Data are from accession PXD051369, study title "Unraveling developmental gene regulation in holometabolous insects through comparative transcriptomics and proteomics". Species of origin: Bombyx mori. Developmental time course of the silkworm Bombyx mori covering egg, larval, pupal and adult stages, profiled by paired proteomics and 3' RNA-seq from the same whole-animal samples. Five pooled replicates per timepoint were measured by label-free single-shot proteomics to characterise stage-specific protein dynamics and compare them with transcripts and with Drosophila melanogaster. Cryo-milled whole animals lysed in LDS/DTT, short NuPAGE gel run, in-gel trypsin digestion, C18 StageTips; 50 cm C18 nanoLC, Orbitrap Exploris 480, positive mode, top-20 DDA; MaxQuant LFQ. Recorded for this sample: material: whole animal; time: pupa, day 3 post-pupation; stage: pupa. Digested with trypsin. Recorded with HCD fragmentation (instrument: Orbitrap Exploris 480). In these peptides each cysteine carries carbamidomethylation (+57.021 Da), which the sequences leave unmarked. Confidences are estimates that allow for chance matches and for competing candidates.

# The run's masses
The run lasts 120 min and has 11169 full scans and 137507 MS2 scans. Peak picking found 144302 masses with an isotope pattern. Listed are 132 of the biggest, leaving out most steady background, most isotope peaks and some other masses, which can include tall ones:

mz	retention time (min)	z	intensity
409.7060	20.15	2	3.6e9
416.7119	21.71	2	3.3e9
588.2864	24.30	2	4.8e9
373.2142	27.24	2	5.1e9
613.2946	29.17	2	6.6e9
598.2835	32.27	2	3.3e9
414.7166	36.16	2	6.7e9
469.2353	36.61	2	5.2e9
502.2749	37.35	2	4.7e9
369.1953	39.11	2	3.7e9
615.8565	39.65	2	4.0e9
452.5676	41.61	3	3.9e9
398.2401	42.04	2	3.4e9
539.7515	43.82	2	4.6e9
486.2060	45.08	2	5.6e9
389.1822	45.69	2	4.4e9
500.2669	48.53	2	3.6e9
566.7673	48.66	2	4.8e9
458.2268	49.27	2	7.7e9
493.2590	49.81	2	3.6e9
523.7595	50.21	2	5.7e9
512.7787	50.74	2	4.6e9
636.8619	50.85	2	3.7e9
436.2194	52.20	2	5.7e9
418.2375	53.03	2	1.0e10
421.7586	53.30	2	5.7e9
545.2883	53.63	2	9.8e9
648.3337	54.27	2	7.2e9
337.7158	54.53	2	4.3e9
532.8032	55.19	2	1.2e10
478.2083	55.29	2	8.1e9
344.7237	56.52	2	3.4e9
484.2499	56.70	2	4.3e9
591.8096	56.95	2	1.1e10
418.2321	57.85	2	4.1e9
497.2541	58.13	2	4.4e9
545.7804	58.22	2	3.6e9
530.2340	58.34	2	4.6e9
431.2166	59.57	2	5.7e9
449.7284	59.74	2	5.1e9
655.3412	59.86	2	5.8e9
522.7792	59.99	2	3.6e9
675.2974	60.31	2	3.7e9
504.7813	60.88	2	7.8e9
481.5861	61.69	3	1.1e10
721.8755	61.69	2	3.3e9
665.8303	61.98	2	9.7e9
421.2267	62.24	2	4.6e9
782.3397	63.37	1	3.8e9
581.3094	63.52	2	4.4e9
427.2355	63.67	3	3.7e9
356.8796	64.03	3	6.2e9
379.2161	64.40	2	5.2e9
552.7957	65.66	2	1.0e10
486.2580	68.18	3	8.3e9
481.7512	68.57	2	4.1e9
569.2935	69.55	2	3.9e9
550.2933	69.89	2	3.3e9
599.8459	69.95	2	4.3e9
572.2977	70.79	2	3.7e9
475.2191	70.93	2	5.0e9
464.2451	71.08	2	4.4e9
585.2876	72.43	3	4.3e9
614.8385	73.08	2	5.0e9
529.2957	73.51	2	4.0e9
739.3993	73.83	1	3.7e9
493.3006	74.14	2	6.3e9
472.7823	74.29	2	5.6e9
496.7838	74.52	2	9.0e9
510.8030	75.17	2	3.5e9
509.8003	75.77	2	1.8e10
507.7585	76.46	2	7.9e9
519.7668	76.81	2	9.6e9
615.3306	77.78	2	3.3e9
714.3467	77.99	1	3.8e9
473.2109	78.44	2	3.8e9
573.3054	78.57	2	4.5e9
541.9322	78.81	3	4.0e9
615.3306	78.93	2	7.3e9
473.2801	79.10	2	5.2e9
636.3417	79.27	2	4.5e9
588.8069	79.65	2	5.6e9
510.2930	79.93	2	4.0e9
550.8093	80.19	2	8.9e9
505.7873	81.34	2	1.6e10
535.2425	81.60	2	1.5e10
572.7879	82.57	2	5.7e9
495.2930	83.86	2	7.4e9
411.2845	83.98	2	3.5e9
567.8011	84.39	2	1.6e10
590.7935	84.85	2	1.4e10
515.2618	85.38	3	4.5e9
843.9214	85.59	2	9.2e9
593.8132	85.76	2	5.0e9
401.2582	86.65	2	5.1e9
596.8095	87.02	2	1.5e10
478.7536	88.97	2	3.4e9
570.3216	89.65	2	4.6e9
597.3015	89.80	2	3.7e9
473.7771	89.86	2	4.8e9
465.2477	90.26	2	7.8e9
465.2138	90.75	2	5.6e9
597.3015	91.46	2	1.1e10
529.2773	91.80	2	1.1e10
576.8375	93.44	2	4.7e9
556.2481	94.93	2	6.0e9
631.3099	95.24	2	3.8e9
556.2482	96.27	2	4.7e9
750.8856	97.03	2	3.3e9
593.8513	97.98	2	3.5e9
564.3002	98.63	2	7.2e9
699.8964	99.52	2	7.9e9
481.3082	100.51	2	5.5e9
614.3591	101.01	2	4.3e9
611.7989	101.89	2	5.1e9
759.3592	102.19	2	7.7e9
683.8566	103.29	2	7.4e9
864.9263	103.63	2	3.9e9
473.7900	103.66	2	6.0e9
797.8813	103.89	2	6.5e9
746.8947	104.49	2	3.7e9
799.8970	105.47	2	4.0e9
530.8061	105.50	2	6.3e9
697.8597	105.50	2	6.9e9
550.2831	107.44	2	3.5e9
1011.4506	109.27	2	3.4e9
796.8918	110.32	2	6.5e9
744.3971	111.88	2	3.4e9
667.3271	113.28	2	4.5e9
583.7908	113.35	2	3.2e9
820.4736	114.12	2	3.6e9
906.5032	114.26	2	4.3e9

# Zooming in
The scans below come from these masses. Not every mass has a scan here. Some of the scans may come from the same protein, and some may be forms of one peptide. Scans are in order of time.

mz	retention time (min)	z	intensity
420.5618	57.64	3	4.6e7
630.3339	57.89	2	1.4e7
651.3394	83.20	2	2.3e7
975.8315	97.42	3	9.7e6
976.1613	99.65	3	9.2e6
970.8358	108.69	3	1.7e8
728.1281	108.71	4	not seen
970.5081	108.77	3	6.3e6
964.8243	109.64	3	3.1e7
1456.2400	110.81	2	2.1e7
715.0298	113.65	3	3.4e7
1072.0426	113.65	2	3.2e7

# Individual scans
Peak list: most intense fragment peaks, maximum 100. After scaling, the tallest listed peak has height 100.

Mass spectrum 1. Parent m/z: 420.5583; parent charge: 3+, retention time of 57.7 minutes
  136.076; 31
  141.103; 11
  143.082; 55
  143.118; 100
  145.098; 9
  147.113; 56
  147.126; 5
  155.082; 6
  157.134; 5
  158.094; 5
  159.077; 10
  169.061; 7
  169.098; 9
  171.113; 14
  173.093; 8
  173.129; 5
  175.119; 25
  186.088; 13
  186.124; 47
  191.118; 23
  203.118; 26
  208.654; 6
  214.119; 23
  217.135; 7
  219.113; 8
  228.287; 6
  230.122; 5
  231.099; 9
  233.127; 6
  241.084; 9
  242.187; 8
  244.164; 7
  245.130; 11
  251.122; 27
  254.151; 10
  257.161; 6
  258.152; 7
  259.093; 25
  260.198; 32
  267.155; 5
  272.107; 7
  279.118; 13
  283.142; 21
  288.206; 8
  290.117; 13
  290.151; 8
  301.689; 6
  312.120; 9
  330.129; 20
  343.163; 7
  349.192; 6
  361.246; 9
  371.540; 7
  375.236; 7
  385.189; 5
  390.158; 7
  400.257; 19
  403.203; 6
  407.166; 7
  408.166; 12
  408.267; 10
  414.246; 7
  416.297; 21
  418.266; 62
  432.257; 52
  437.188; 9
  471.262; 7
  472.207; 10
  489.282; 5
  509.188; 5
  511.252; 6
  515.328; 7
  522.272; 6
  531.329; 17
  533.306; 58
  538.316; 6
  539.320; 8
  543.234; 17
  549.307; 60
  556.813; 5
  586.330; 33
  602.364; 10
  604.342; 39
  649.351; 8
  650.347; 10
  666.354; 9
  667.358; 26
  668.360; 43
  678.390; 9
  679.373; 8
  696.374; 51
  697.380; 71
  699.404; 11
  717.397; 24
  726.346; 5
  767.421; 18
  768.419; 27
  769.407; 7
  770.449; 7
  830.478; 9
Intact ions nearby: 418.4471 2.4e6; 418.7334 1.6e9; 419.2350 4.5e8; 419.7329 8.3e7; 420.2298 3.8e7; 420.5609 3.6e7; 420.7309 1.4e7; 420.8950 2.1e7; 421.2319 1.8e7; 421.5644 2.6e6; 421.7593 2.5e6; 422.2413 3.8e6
Assigned peaks: 175.119 is y1 +R; 375.236 is y3 +TV; 432.257 is y4 +G; 533.306 is y5 +T; 267.155 is y5^2+; 604.342 is y6 +A; 214.119 is b2 +NV; 343.163 is b3 +E; 472.207 is b4 +E; 158.094 is y1-17; 257.161 is y2-17; 414.246 is y4-18; 258.152 is y5-18^2+; 586.330 is y6-18; 770.449 is y8-18; 186.124 is a2; 312.120 is internal EEA-18; 330.129 is internal EEA
Assignment: NVEEAIATGTVR
Certainty: 99%
Other possibilities: none
Protein: Phenoloxidase subunit 2 (Q27452)

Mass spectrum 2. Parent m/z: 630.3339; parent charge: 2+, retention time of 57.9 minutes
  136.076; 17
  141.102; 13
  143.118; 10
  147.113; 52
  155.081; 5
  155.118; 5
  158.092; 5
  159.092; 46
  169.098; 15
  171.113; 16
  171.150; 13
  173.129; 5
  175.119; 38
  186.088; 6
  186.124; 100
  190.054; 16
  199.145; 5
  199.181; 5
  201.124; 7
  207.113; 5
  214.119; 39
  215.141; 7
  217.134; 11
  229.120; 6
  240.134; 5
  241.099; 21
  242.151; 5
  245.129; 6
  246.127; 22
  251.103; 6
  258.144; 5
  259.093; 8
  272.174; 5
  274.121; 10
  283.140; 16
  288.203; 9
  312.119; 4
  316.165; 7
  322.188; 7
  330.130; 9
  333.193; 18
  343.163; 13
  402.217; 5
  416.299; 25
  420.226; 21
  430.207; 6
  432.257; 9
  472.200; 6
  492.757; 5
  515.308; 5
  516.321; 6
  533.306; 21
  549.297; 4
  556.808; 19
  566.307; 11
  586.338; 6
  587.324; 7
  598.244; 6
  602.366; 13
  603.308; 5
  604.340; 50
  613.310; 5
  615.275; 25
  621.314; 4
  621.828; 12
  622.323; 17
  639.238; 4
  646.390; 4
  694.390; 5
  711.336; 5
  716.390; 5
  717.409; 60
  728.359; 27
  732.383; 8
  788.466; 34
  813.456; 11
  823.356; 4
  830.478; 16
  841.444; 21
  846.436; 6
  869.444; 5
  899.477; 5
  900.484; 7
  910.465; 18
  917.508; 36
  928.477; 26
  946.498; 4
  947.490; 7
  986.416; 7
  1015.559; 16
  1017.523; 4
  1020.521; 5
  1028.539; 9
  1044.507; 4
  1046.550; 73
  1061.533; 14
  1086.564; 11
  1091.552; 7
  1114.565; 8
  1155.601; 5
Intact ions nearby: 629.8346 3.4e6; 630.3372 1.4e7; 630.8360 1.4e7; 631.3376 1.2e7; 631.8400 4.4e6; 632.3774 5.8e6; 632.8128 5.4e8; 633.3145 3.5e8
Same neutral mass as scan 1, in a different charge state and at about the same time. Shared peaks include that scan's b2, b3, b4, y1, y4, y5 and y6.
Assigned peaks: 175.119 is y1 +R; 432.257 is y4 +GTV; 533.306 is y5 +T; 604.340 is y6 +A; 788.466 is y8 +AI; 917.508 is y9 +E; 1046.550 is y10 +E; 214.119 is b2 +NV; 343.163 is b3 +E; 472.200 is b4 +E; 158.092 is y1-17; 586.338 is y6-18; 900.484 is y9-17; 1028.539 is y10-18; 186.124 is a2; 240.134 is internal GTV-18; 258.144 is internal GTV; 312.119 is internal EEA-18; 330.130 is internal EEA
Assignment: NVEEAIATGTVR
Certainty: 99%
Other possibilities: none
Protein: Phenoloxidase subunit 2 (Q27452)

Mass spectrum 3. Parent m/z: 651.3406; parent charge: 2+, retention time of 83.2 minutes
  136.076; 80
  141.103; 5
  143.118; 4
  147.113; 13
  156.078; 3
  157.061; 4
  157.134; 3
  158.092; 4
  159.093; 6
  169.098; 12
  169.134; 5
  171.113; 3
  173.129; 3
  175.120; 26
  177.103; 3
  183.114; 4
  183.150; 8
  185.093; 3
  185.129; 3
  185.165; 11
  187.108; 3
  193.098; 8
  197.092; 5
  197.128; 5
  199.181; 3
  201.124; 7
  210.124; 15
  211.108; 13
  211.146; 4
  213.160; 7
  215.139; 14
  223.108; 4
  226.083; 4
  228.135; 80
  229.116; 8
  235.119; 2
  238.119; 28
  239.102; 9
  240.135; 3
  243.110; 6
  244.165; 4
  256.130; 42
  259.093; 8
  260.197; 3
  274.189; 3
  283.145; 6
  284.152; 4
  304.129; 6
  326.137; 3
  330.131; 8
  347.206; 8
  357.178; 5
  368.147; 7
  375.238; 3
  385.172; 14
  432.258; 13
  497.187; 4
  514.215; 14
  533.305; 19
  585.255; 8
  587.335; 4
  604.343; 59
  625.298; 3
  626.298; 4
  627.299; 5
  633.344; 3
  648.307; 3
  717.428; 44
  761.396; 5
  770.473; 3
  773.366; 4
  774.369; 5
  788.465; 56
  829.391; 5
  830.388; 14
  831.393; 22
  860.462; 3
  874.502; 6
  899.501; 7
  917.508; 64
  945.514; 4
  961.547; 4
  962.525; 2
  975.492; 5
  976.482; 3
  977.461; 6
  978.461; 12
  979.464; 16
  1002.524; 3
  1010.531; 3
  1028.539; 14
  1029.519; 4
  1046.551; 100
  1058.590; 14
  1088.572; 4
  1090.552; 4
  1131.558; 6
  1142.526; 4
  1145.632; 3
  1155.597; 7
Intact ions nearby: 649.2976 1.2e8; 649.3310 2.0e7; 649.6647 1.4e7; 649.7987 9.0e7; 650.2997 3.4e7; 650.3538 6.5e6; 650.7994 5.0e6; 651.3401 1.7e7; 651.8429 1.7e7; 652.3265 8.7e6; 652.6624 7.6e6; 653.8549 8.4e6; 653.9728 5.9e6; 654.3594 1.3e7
Against scan 2, the neutral mass is about 42.01 Da heavier. Shared peaks include that scan's y1, y4, y5, y6, y8, y9 and y10. Moved by the same mass: that scan's b2 to 256.130, b3 to 385.172, b4 to 514.215.
Assigned peaks: 175.120 is y1 +R; 274.189 is y2 +V; 375.238 is y3 +T; 432.258 is y4 +G; 533.305 is y5 +T; 604.343 is y6 +A; 717.428 is y7 +I; 788.465 is y8 +A; 917.508 is y9 +E; 1046.551 is y10 +E; 157.061 is b1 +(ac)-N; 256.130 is b2 +V; 385.172 is b3 +E; 514.215 is b4 +E; 585.255 is b5 +A; 158.092 is y1-17; 899.501 is y9-18; 1028.539 is y10-18; 1029.519 is y10-17; 238.119 is b2-18; 239.102 is b2-17; 368.147 is b3-17; 497.187 is b4-17; 228.135 is a2; 357.178 is a3; 157.134 is internal AI-28; 173.129 is internal TV-28; 183.114 is internal TV-18; 185.129 is internal AI; 201.124 is internal TV; 259.093 is internal EE; 330.131 is internal EEA
Assignment: (ac)-NVEEAIATGTVR
Certainty: 75%
Other possibilities: none of these, 25%
Protein: Phenoloxidase subunit 2 (Q27452), if the peptide is right

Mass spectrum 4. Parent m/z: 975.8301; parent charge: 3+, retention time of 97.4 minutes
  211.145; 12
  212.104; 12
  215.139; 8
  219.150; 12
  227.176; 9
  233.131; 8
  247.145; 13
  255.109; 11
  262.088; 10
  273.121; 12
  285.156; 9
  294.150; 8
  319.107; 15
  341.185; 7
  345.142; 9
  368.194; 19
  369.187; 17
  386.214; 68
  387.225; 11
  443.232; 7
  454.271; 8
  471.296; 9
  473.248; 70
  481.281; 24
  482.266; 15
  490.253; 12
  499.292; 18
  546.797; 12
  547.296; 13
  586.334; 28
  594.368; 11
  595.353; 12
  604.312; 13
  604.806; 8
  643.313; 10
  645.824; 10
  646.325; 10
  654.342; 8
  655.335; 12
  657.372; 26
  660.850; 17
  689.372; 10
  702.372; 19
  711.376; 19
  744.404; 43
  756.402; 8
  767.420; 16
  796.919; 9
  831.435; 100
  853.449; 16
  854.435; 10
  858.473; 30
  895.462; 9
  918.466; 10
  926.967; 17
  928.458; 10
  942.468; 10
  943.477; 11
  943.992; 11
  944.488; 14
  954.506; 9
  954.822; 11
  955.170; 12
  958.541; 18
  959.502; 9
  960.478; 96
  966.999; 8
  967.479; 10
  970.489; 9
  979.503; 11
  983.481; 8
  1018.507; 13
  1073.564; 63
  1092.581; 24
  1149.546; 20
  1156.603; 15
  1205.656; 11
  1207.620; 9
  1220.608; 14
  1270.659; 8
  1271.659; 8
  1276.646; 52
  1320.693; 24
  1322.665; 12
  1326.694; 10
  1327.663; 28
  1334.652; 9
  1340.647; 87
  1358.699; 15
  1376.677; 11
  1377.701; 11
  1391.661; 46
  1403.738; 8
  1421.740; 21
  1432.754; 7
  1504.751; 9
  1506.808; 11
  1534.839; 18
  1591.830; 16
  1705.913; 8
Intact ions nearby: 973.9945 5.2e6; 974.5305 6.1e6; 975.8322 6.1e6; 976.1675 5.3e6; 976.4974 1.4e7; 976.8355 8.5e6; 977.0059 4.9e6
Assigned peaks: 386.214 is y3 +PNR; 473.248 is y4 +S; 586.334 is y5 +L; 657.372 is y6 +A; 744.404 is y7 +S; 831.435 is y8 +S; 960.478 is y9 +E; 1073.564 is y10 +L; 1220.608 is y11 +M(ox); 1334.652 is y12 +N; 1391.661 is y13 +G; 1504.751 is y14 +L; 211.145 is b2 +LP; 767.420 is b7; 1092.581 is b10 +PLD; 546.797 is b10^2+; 1205.656 is b11 +I; 1320.693 is b12 +D; 660.850 is b12^2+; 1421.740 is b13 +T; 711.376 is b13^2+; 1534.839 is b14 +L; 1591.830 is b15 +G; 1705.913 is b16 +N; 853.449 is b16^2+; 926.967 is b17^2+ +M(ox); 1270.659 is b24^2+; 369.187 is y3-17; 285.156 is y5-17^2+; 942.468 is y9-18; 1156.603 is y11-64; 1327.663 is y13-64; 1403.738 is b13-18; 702.372 is b13-18^2+; 918.466 is b17-17^2+; 954.506 is precursor-64^3+; 212.104 is internal PN; 215.139 is internal TL; 262.088 is internal NM(ox); 319.107 is internal GNM(ox); 655.335 is internal PLDIDT; 547.296 is b10^2+ iso1; 943.477 is y9-18 iso1
Assignment: LPNGQTRPLDIDTLGNM(ox)LESSALSPNR
Certainty: 98%
Other possibilities: none
Protein: Phenoloxidase subunit 2 (Q27452)
Apparently also in the isolation window: ILGNTIPSDGEVLTFTM(ox)K (2+), giving 227.176 is b2; 294.150 is y2; 499.292 is b5; 643.313 is y5; 756.402 is y6; 1340.647 is y12

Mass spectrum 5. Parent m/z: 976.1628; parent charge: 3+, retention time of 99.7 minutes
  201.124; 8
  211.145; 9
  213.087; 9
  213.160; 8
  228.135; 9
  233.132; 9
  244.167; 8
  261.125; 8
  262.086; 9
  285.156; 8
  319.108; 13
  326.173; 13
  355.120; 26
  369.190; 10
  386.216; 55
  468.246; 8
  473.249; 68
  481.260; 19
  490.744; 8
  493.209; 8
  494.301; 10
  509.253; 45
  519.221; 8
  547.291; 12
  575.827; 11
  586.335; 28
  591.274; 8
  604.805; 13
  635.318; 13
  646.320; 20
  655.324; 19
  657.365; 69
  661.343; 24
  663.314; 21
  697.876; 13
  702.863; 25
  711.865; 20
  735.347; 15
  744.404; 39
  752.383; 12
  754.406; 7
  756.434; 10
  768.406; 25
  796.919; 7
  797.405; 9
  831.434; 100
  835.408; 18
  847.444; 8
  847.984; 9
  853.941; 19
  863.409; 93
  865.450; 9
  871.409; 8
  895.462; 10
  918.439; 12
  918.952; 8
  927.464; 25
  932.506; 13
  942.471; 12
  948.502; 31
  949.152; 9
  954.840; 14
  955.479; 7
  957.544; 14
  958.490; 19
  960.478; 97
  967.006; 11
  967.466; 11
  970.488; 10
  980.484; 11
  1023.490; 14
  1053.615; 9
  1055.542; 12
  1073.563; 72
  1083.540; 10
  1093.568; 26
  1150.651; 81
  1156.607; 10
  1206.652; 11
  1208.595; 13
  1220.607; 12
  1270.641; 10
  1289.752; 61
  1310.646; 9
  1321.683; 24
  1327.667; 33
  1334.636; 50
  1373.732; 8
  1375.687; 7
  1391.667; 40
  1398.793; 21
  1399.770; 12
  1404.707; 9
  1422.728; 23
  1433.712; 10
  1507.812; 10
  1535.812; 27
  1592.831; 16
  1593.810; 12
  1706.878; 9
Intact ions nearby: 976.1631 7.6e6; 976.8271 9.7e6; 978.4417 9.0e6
Relative to scan 4, the neutral mass is about 1.00 Da heavier. Recurring here: scan 4's y6, y7, y8, y9, y10, y11, y12 and y13. Moved by the same mass, divided by the ion's charge: that scan's b7 to 768.406, b10 to 1093.568, b10^2+ to 547.291, b11 to 1206.652, b12 to 1321.683.
Assigned peaks: 386.216 is y3 +PNR; 473.249 is y4 +S; 586.335 is y5 +L; 657.365 is y6 +A; 744.404 is y7 +S; 831.434 is y8 +S; 960.478 is y9 +E; 1073.563 is y10 +L; 1220.607 is y11 +M(ox); 1334.636 is y12 +N; 1391.667 is y13 +G; 211.145 is b2 +LP; 326.173 is b3 +N(deam); 768.406 is b7; 865.450 is b8 +P; 1093.568 is b10 +LD; 547.291 is b10^2+; 1206.652 is b11 +I; 1321.683 is b12 +D; 661.343 is b12^2+; 1422.728 is b13 +T; 711.865 is b13^2+; 1535.812 is b14 +L; 1592.831 is b15 +G; 796.919 is b15^2+; 1706.878 is b16 +N; 853.941 is b16^2+; 927.464 is b17^2+ +M(ox); 369.190 is y3-17; 285.156 is y5-17^2+; 942.471 is y9-18; 1055.542 is y10-18; 1156.607 is y11-64; 1270.641 is y12-64; 1327.667 is y13-64; 847.444 is b8-18; 481.260 is b9-17^2+; 1404.707 is b13-18; 702.863 is b13-18^2+; 918.952 is b17-17^2+; 1083.540 is b20-17^2+; 1310.646 is b25-18^2+; 1507.812 is a14; 970.488 is precursor-17^3+; 201.124 is internal LS; 213.087 is internal PN(deam); 262.086 is internal NM(ox); 319.108 is internal GNM(ox)
Assignment: LPN(deam)GQTRPLDIDTLGNM(ox)LESSALSPNR
Certainty: 98%
Other possibilities: none
Protein: Phenoloxidase subunit 2 (Q27452)

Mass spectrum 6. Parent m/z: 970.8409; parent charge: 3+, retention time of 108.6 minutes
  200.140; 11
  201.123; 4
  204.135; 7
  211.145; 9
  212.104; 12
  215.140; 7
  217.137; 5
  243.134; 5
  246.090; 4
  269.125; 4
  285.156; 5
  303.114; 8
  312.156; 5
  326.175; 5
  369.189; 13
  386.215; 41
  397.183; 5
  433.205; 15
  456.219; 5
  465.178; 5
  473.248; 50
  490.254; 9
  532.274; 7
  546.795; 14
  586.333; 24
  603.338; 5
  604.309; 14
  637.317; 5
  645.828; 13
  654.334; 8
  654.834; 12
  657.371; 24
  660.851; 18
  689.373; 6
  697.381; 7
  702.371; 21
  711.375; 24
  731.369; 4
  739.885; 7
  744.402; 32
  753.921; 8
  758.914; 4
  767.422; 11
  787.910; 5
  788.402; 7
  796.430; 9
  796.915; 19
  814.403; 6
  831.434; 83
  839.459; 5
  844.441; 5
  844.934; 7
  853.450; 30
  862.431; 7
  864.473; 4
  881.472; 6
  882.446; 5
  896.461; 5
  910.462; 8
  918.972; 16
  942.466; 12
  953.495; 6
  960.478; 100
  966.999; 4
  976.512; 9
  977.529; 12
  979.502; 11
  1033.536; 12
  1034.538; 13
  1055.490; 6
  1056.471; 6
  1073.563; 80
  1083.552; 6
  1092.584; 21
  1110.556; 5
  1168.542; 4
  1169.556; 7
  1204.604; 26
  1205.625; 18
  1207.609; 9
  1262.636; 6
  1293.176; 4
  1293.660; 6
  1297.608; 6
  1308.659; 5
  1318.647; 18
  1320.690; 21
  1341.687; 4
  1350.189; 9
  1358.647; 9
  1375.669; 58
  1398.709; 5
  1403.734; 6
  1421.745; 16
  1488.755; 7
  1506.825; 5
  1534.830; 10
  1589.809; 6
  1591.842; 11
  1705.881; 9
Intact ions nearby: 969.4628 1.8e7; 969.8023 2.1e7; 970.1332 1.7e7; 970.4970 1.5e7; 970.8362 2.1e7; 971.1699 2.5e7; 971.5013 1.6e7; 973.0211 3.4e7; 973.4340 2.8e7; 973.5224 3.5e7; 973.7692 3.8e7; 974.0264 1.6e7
Assigned peaks: 386.215 is y3 +PNR; 473.248 is y4 +S; 586.333 is y5 +L; 657.371 is y6 +A; 744.402 is y7 +S; 831.434 is y8 +S; 960.478 is y9 +E; 1073.563 is y10 +L; 1204.604 is y11 +M; 1318.647 is y12 +N; 1375.669 is y13 +G; 1488.755 is y14 +L; 1589.809 is y15 +T; 1350.189 is y25^2+; 1398.709 is y26^2+ +P; 211.145 is b2 +LP; 767.422 is b7; 864.473 is b8 +P; 1092.584 is b10 +LD; 546.795 is b10^2+; 603.338 is b11^2+ +I; 1320.690 is b12 +D; 660.851 is b12^2+; 1421.745 is b13 +T; 711.375 is b13^2+; 1534.830 is b14 +L; 1591.842 is b15 +G; 796.430 is b15^2+; 1705.881 is b16 +N; 853.450 is b16^2+; 918.972 is b17^2+ +M; 1083.552 is b20^2+ +LES; 1262.636 is b24^2+; 369.189 is y3-17; 456.219 is y4-17; 285.156 is y5-17^2+; 814.403 is y8-17; 942.466 is y9-18; 1358.647 is y13-17; 1403.734 is b13-18; 702.371 is b13-18^2+; 758.914 is b14-18^2+; 787.910 is b15-17^2+; 844.441 is b16-18^2+; 844.934 is b16-17^2+; 910.462 is b17-17^2+; 966.999 is b18-17^2+; 1506.825 is a14; 201.123 is internal LS; 212.104 is internal PN; 215.140 is internal TL; 243.134 is internal LE; 246.090 is internal NM; 269.125 is internal PNG; 303.114 is internal GNM; 326.175 is internal PLD; 397.183 is internal PNGQ; 654.334 is internal PNGQTR
Assignment: LPNGQTRPLDIDTLGNMLESSALSPNR selected as M+1
Certainty: 90%
Other possibilities: none
Protein: Phenoloxidase subunit 2 (Q27452)

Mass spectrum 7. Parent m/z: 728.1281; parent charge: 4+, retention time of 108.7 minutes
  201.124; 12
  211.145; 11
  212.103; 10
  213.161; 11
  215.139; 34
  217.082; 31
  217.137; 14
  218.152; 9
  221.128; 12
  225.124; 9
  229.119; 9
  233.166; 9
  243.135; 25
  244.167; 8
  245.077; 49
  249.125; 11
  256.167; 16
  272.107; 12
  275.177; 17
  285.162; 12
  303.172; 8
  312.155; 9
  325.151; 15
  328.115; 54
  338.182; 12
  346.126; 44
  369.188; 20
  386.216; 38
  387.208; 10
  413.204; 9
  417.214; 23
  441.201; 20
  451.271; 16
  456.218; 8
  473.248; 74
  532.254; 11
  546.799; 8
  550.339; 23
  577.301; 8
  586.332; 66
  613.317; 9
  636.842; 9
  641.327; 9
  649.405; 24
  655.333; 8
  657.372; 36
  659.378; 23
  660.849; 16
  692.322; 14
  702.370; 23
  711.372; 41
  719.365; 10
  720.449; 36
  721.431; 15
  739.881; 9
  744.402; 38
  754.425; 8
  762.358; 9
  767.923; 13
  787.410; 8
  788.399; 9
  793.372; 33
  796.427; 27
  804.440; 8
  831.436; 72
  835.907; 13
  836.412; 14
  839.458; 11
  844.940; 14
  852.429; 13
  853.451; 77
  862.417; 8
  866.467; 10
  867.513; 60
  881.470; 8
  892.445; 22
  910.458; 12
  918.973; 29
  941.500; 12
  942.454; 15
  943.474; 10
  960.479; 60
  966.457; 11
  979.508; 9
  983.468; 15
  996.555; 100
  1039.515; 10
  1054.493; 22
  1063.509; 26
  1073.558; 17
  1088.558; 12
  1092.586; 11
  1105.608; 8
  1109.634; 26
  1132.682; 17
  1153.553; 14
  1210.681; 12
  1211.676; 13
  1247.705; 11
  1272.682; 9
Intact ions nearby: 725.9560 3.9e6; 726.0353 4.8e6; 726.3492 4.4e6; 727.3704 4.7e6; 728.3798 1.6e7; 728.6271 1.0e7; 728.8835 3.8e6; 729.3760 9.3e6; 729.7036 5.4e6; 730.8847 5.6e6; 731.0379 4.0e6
Compared with scan 4, the neutral mass is about 15.99 Da lighter. The peaks in common include scan 4's y3, y4, y5, y6, y7, y8, y9 and y10. Moved by the same mass, divided by the ion's charge: that scan's b17^2+ to 918.973.
Assigned peaks: 386.216 is y3 +PNR; 473.248 is y4 +S; 586.332 is y5 +L; 657.372 is y6 +A; 744.402 is y7 +S; 831.436 is y8 +S; 960.479 is y9 +E; 1073.558 is y10 +L; 211.145 is b2 +LP; 1092.586 is b10; 546.799 is b10^2+; 660.849 is b12^2+ +ID; 711.372 is b13^2+ +T; 767.923 is b14^2+ +L; 796.427 is b15^2+ +G; 853.451 is b16^2+ +N; 918.973 is b17^2+ +M; 369.188 is y3-17; 456.218 is y4-17; 702.370 is b13-18^2+; 844.940 is b16-17^2+; 910.458 is b17-17^2+; 655.333 is internal PLDIDT
Assignment: LPNGQTRPLDIDTLGNMLESSALSPNR
Certainty: 99%
Other possibilities: none
Protein: Phenoloxidase subunit 2 (Q27452)

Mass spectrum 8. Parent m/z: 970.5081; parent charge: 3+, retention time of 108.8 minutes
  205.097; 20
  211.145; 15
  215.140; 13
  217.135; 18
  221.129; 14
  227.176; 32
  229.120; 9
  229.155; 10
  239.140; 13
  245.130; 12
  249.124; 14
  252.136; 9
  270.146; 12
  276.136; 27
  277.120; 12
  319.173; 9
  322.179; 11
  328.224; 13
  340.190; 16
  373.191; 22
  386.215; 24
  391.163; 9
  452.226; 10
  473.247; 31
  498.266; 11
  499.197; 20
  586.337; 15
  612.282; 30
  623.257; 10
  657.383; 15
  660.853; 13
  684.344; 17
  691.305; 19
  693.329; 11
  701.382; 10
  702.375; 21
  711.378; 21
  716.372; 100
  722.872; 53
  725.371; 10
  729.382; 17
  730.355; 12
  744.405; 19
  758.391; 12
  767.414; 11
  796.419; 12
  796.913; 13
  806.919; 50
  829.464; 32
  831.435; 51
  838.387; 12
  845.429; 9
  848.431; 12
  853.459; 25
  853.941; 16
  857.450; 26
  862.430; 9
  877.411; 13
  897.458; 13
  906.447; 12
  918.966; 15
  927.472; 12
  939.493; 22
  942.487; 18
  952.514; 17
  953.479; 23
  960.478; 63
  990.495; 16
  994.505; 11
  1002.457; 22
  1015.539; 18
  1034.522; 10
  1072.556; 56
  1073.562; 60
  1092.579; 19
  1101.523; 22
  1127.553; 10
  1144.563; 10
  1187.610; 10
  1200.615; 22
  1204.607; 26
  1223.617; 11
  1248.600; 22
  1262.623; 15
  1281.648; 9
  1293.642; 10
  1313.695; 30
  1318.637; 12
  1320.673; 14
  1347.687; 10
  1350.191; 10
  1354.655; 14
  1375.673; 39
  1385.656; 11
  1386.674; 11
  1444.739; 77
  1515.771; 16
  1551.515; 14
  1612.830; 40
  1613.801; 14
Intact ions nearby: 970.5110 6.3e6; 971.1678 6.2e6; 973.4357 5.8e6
The same neutral mass as scan 7, at another charge and at about the same time. Shared peaks include scan 7's b17^2+, y3, y4, y5, y7, y8, y9 and y10.
Assigned peaks: 386.215 is y3 +PNR; 473.247 is y4 +S; 586.337 is y5 +L; 744.405 is y7 +SA; 831.435 is y8 +S; 960.478 is y9 +E; 1073.562 is y10 +L; 1204.607 is y11 +M; 1318.637 is y12 +N; 1375.673 is y13 +G; 1200.615 is y22^2+; 1350.191 is y25^2+ +NGQ; 211.145 is b2 +LP; 767.414 is b7; 1092.579 is b10 +PLD; 1320.673 is b12 +ID; 660.853 is b12^2+; 711.378 is b13^2+ +T; 796.419 is b15^2+ +LG; 853.459 is b16^2+ +N; 918.966 is b17^2+ +M; 1262.623 is b24^2+; 702.375 is b13-18^2+; 796.913 is b15^2+ iso1
Assignment: LPNGQTRPLDIDTLGNMLESSALSPNR
Certainty: 90%
Other possibilities: none
Protein: Phenoloxidase subunit 2 (Q27452)

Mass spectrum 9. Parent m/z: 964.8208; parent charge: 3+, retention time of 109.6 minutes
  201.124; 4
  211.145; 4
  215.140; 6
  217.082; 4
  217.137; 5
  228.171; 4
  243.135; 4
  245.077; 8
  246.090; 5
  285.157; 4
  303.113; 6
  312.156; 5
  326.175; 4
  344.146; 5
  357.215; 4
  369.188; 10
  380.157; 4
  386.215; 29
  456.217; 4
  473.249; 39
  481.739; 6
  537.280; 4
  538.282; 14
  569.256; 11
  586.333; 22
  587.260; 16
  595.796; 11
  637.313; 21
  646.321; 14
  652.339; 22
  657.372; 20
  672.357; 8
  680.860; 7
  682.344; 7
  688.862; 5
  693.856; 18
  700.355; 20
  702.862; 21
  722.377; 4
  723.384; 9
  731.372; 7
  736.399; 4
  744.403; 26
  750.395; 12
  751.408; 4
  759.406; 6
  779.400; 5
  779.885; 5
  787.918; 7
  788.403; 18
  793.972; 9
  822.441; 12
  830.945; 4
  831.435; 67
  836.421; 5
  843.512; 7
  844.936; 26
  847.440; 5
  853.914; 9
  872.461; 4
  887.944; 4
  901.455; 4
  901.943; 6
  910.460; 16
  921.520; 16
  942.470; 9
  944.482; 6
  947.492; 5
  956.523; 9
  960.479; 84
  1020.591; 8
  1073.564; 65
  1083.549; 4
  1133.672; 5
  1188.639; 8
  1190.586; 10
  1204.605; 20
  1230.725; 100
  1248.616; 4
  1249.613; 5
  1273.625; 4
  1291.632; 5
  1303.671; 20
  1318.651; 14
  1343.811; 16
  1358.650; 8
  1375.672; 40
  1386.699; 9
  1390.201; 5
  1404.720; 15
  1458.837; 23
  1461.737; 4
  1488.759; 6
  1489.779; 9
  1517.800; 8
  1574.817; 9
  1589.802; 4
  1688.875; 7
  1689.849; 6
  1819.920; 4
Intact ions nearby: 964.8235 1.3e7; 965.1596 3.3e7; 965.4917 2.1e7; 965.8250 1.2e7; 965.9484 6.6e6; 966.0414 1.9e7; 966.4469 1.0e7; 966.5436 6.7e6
Assigned peaks: 386.215 is y3 +PNR; 473.249 is y4 +S; 586.333 is y5 +L; 657.372 is y6 +A; 744.403 is y7 +S; 831.435 is y8 +S; 960.479 is y9 +E; 1073.564 is y10 +L; 537.280 is y10^2+; 1204.605 is y11 +M; 1318.651 is y12 +N; 1375.672 is y13 +G; 1488.759 is y14 +L; 1589.802 is y15 +T; 1390.201 is y26^2+; 211.145 is b2 +LP; 750.395 is b7; 847.440 is b8 +P; 538.282 is b10^2+ +LD; 1188.639 is b11 +I; 1303.671 is b12 +D; 652.339 is b12^2+; 1404.720 is b13 +T; 702.862 is b13^2+; 1517.800 is b14 +L; 759.406 is b14^2+; 1574.817 is b15 +G; 787.918 is b15^2+; 1688.875 is b16 +N; 844.936 is b16^2+; 1819.920 is b17 +M; 910.460 is b17^2+; 369.188 is y3-17; 456.217 is y4-17; 285.157 is y5-17^2+; 942.470 is y9-18; 1358.650 is y13-17; 1386.699 is b13-18; 693.856 is b13-18^2+; 779.400 is b15-17^2+; 836.421 is b16-17^2+; 901.455 is b17-18^2+; 901.943 is b17-17^2+; 201.124 is internal LS; 215.140 is internal TL; 217.082 is internal DT; 243.135 is internal LE; 246.090 is internal NM; 303.113 is internal GNM; 326.175 is internal PLD; 344.146 is internal DID; 380.157 is internal PN(-nh3)GQ; 637.313 is internal PN(-nh3)GQTR
Assignment: LPN(-nh3)GQTRPLDIDTLGNMLESSALSPNR
Certainty: 50%
Other possibilities: LPNGQ(-nh3)TRPLDIDTLGNMLESSALSPNR, 20%; none of these, 30%
The doubt is over which residue is modified.
Protein: Phenoloxidase subunit 2 (Q27452), if the peptide is right

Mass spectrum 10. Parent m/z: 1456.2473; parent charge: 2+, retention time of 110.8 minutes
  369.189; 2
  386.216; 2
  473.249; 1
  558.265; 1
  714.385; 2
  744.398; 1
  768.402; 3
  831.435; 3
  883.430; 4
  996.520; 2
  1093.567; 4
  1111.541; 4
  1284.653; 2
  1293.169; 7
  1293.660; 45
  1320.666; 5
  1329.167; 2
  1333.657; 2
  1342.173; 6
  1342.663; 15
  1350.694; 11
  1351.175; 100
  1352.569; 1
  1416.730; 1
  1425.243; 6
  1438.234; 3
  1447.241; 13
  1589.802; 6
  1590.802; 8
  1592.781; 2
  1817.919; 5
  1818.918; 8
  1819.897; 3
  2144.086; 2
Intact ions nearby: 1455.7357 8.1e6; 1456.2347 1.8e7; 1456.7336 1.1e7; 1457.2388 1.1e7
Assigned peaks: 386.216 is y3 +PNR; 473.249 is y4 +S; 744.398 is y7 +SAL; 831.435 is y8 +S; 1589.802 is y15; 1817.919 is y17 +ID; 1293.169 is y24^2+; 768.402 is b7; 1093.567 is b10 +PLD; 369.189 is y3-17; 1284.653 is y24-17^2+; 1819.897 is b17-18; 1293.660 is y24^2+ iso1; 1590.802 is y15 iso1; 1818.918 is y17 iso1
Assignment: LPN(deam)GQTRPLDIDTLGNMLESSALSPNR selected as M+1
Certainty: 90%
Other possibilities: none
Protein: Phenoloxidase subunit 2 (Q27452)

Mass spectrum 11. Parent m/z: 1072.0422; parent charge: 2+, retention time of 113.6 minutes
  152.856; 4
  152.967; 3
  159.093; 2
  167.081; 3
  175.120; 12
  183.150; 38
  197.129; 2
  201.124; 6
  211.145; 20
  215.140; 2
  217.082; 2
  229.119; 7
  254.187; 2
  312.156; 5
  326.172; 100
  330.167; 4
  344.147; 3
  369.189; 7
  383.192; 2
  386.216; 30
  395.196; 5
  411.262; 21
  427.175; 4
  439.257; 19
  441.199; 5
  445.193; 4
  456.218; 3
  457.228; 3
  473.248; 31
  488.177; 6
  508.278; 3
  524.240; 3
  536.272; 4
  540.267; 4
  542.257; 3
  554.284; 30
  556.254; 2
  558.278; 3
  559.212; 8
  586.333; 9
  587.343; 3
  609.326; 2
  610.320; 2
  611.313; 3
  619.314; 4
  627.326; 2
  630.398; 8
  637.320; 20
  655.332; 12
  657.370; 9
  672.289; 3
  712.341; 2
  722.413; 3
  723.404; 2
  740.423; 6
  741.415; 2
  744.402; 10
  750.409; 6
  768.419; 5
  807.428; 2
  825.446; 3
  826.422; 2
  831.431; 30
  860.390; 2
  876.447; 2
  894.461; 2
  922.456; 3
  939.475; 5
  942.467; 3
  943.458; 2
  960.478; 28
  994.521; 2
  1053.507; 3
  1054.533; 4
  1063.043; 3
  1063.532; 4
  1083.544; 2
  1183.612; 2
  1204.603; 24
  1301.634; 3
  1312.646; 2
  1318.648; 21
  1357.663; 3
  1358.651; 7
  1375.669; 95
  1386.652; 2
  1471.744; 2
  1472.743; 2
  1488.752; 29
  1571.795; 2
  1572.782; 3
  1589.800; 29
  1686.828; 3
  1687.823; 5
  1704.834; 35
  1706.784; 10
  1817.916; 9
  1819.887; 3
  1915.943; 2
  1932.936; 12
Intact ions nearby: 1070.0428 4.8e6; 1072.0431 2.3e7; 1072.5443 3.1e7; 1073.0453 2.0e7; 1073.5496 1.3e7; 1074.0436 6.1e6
Compared with scan 7, this peptide measures about 766.41 Da lighter. Recurring here: scan 7's y3, y4, y5, y6, y7, y8 and y9. Moved by the same mass: scan 7's b10 to 326.172 (b3 here).
Assigned peaks: 175.120 is y1 +R; 386.216 is y3 +PN; 473.248 is y4 +S; 586.333 is y5 +L; 657.370 is y6 +A; 744.402 is y7 +S; 831.431 is y8 +S; 960.478 is y9 +E; 1204.603 is y11 +ML; 1318.648 is y12 +N; 1375.669 is y13 +G; 1488.752 is y14 +L; 1589.800 is y15 +T; 1704.834 is y16 +D; 1817.916 is y17 +I; 1932.936 is y18 +D; 211.145 is b2 +PL; 326.172 is b3 +D; 439.257 is b4 +I; 554.284 is b5 +D; 655.332 is b6 +T; 768.419 is b7 +L; 825.446 is b8 +G; 939.475 is b9 +N; 1183.612 is b11 +ML; 1312.646 is b12 +E; 369.189 is y3-17; 456.218 is y4-17; 942.467 is y9-18; 943.458 is y9-17; 1357.663 is y13-18; 1358.651 is y13-17; 1571.795 is y15-18; 1572.782 is y15-17; 1686.828 is y16-18; 536.272 is b5-18; 637.320 is b6-18; 750.409 is b7-18; 807.428 is b8-18; 922.456 is b9-17; 183.150 is a2; 411.262 is a4; 740.423 is a7; 1063.043 is precursor-18^2+; 1063.532 is precursor-17^2+; 197.129 is internal TL-18; 201.124 is internal LS; 215.140 is internal TL; 217.082 is internal DT; 229.119 is internal LD; 312.156 is internal IDT-18; 330.167 is internal IDT; 344.147 is internal DID; 445.193 is internal DIDT; 457.228 is internal LDID; 1687.823 is y16-18 iso1
Assignment: PLDIDTLGNMLESSALSPNR
Certainty: 99%
Other possibilities: none
Protein: Phenoloxidase subunit 2 (Q27452)

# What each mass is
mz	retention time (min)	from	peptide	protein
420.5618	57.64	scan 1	NVEEAIATGTVR	Phenoloxidase subunit 2 (Q27452)
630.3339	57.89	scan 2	NVEEAIATGTVR	Phenoloxidase subunit 2 (Q27452)
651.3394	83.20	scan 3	(ac)-NVEEAIATGTVR (uncertain)	Phenoloxidase subunit 2 (Q27452), if the peptide is right
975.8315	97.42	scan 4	LPNGQTRPLDIDTLGNM(ox)LESSALSPNR	Phenoloxidase subunit 2 (Q27452)
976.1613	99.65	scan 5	LPN(deam)GQTRPLDIDTLGNM(ox)LESSALSPNR	Phenoloxidase subunit 2 (Q27452)
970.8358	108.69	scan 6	LPNGQTRPLDIDTLGNMLESSALSPNR selected as M+1	Phenoloxidase subunit 2 (Q27452)
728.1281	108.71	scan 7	LPNGQTRPLDIDTLGNMLESSALSPNR	Phenoloxidase subunit 2 (Q27452)
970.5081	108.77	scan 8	LPNGQTRPLDIDTLGNMLESSALSPNR	Phenoloxidase subunit 2 (Q27452)
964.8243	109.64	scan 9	LPN(-nh3)GQTRPLDIDTLGNMLESSALSPNR (only a guess)	Phenoloxidase subunit 2 (Q27452), if the peptide is right
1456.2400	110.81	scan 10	LPN(deam)GQTRPLDIDTLGNMLESSALSPNR selected as M+1	Phenoloxidase subunit 2 (Q27452)
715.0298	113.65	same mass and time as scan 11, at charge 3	PLDIDTLGNMLESSALSPNR	Phenoloxidase subunit 2 (Q27452)
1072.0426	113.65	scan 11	PLDIDTLGNMLESSALSPNR	Phenoloxidase subunit 2 (Q27452)

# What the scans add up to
- Scans 1, 2, 4, 5, 6, 7, 8, 10 and 11: 3 peptides of Phenoloxidase subunit 2 (Q27452). These scans cover residues 321-359 of its 693 residues. Scans 3 and 9 may belong here too.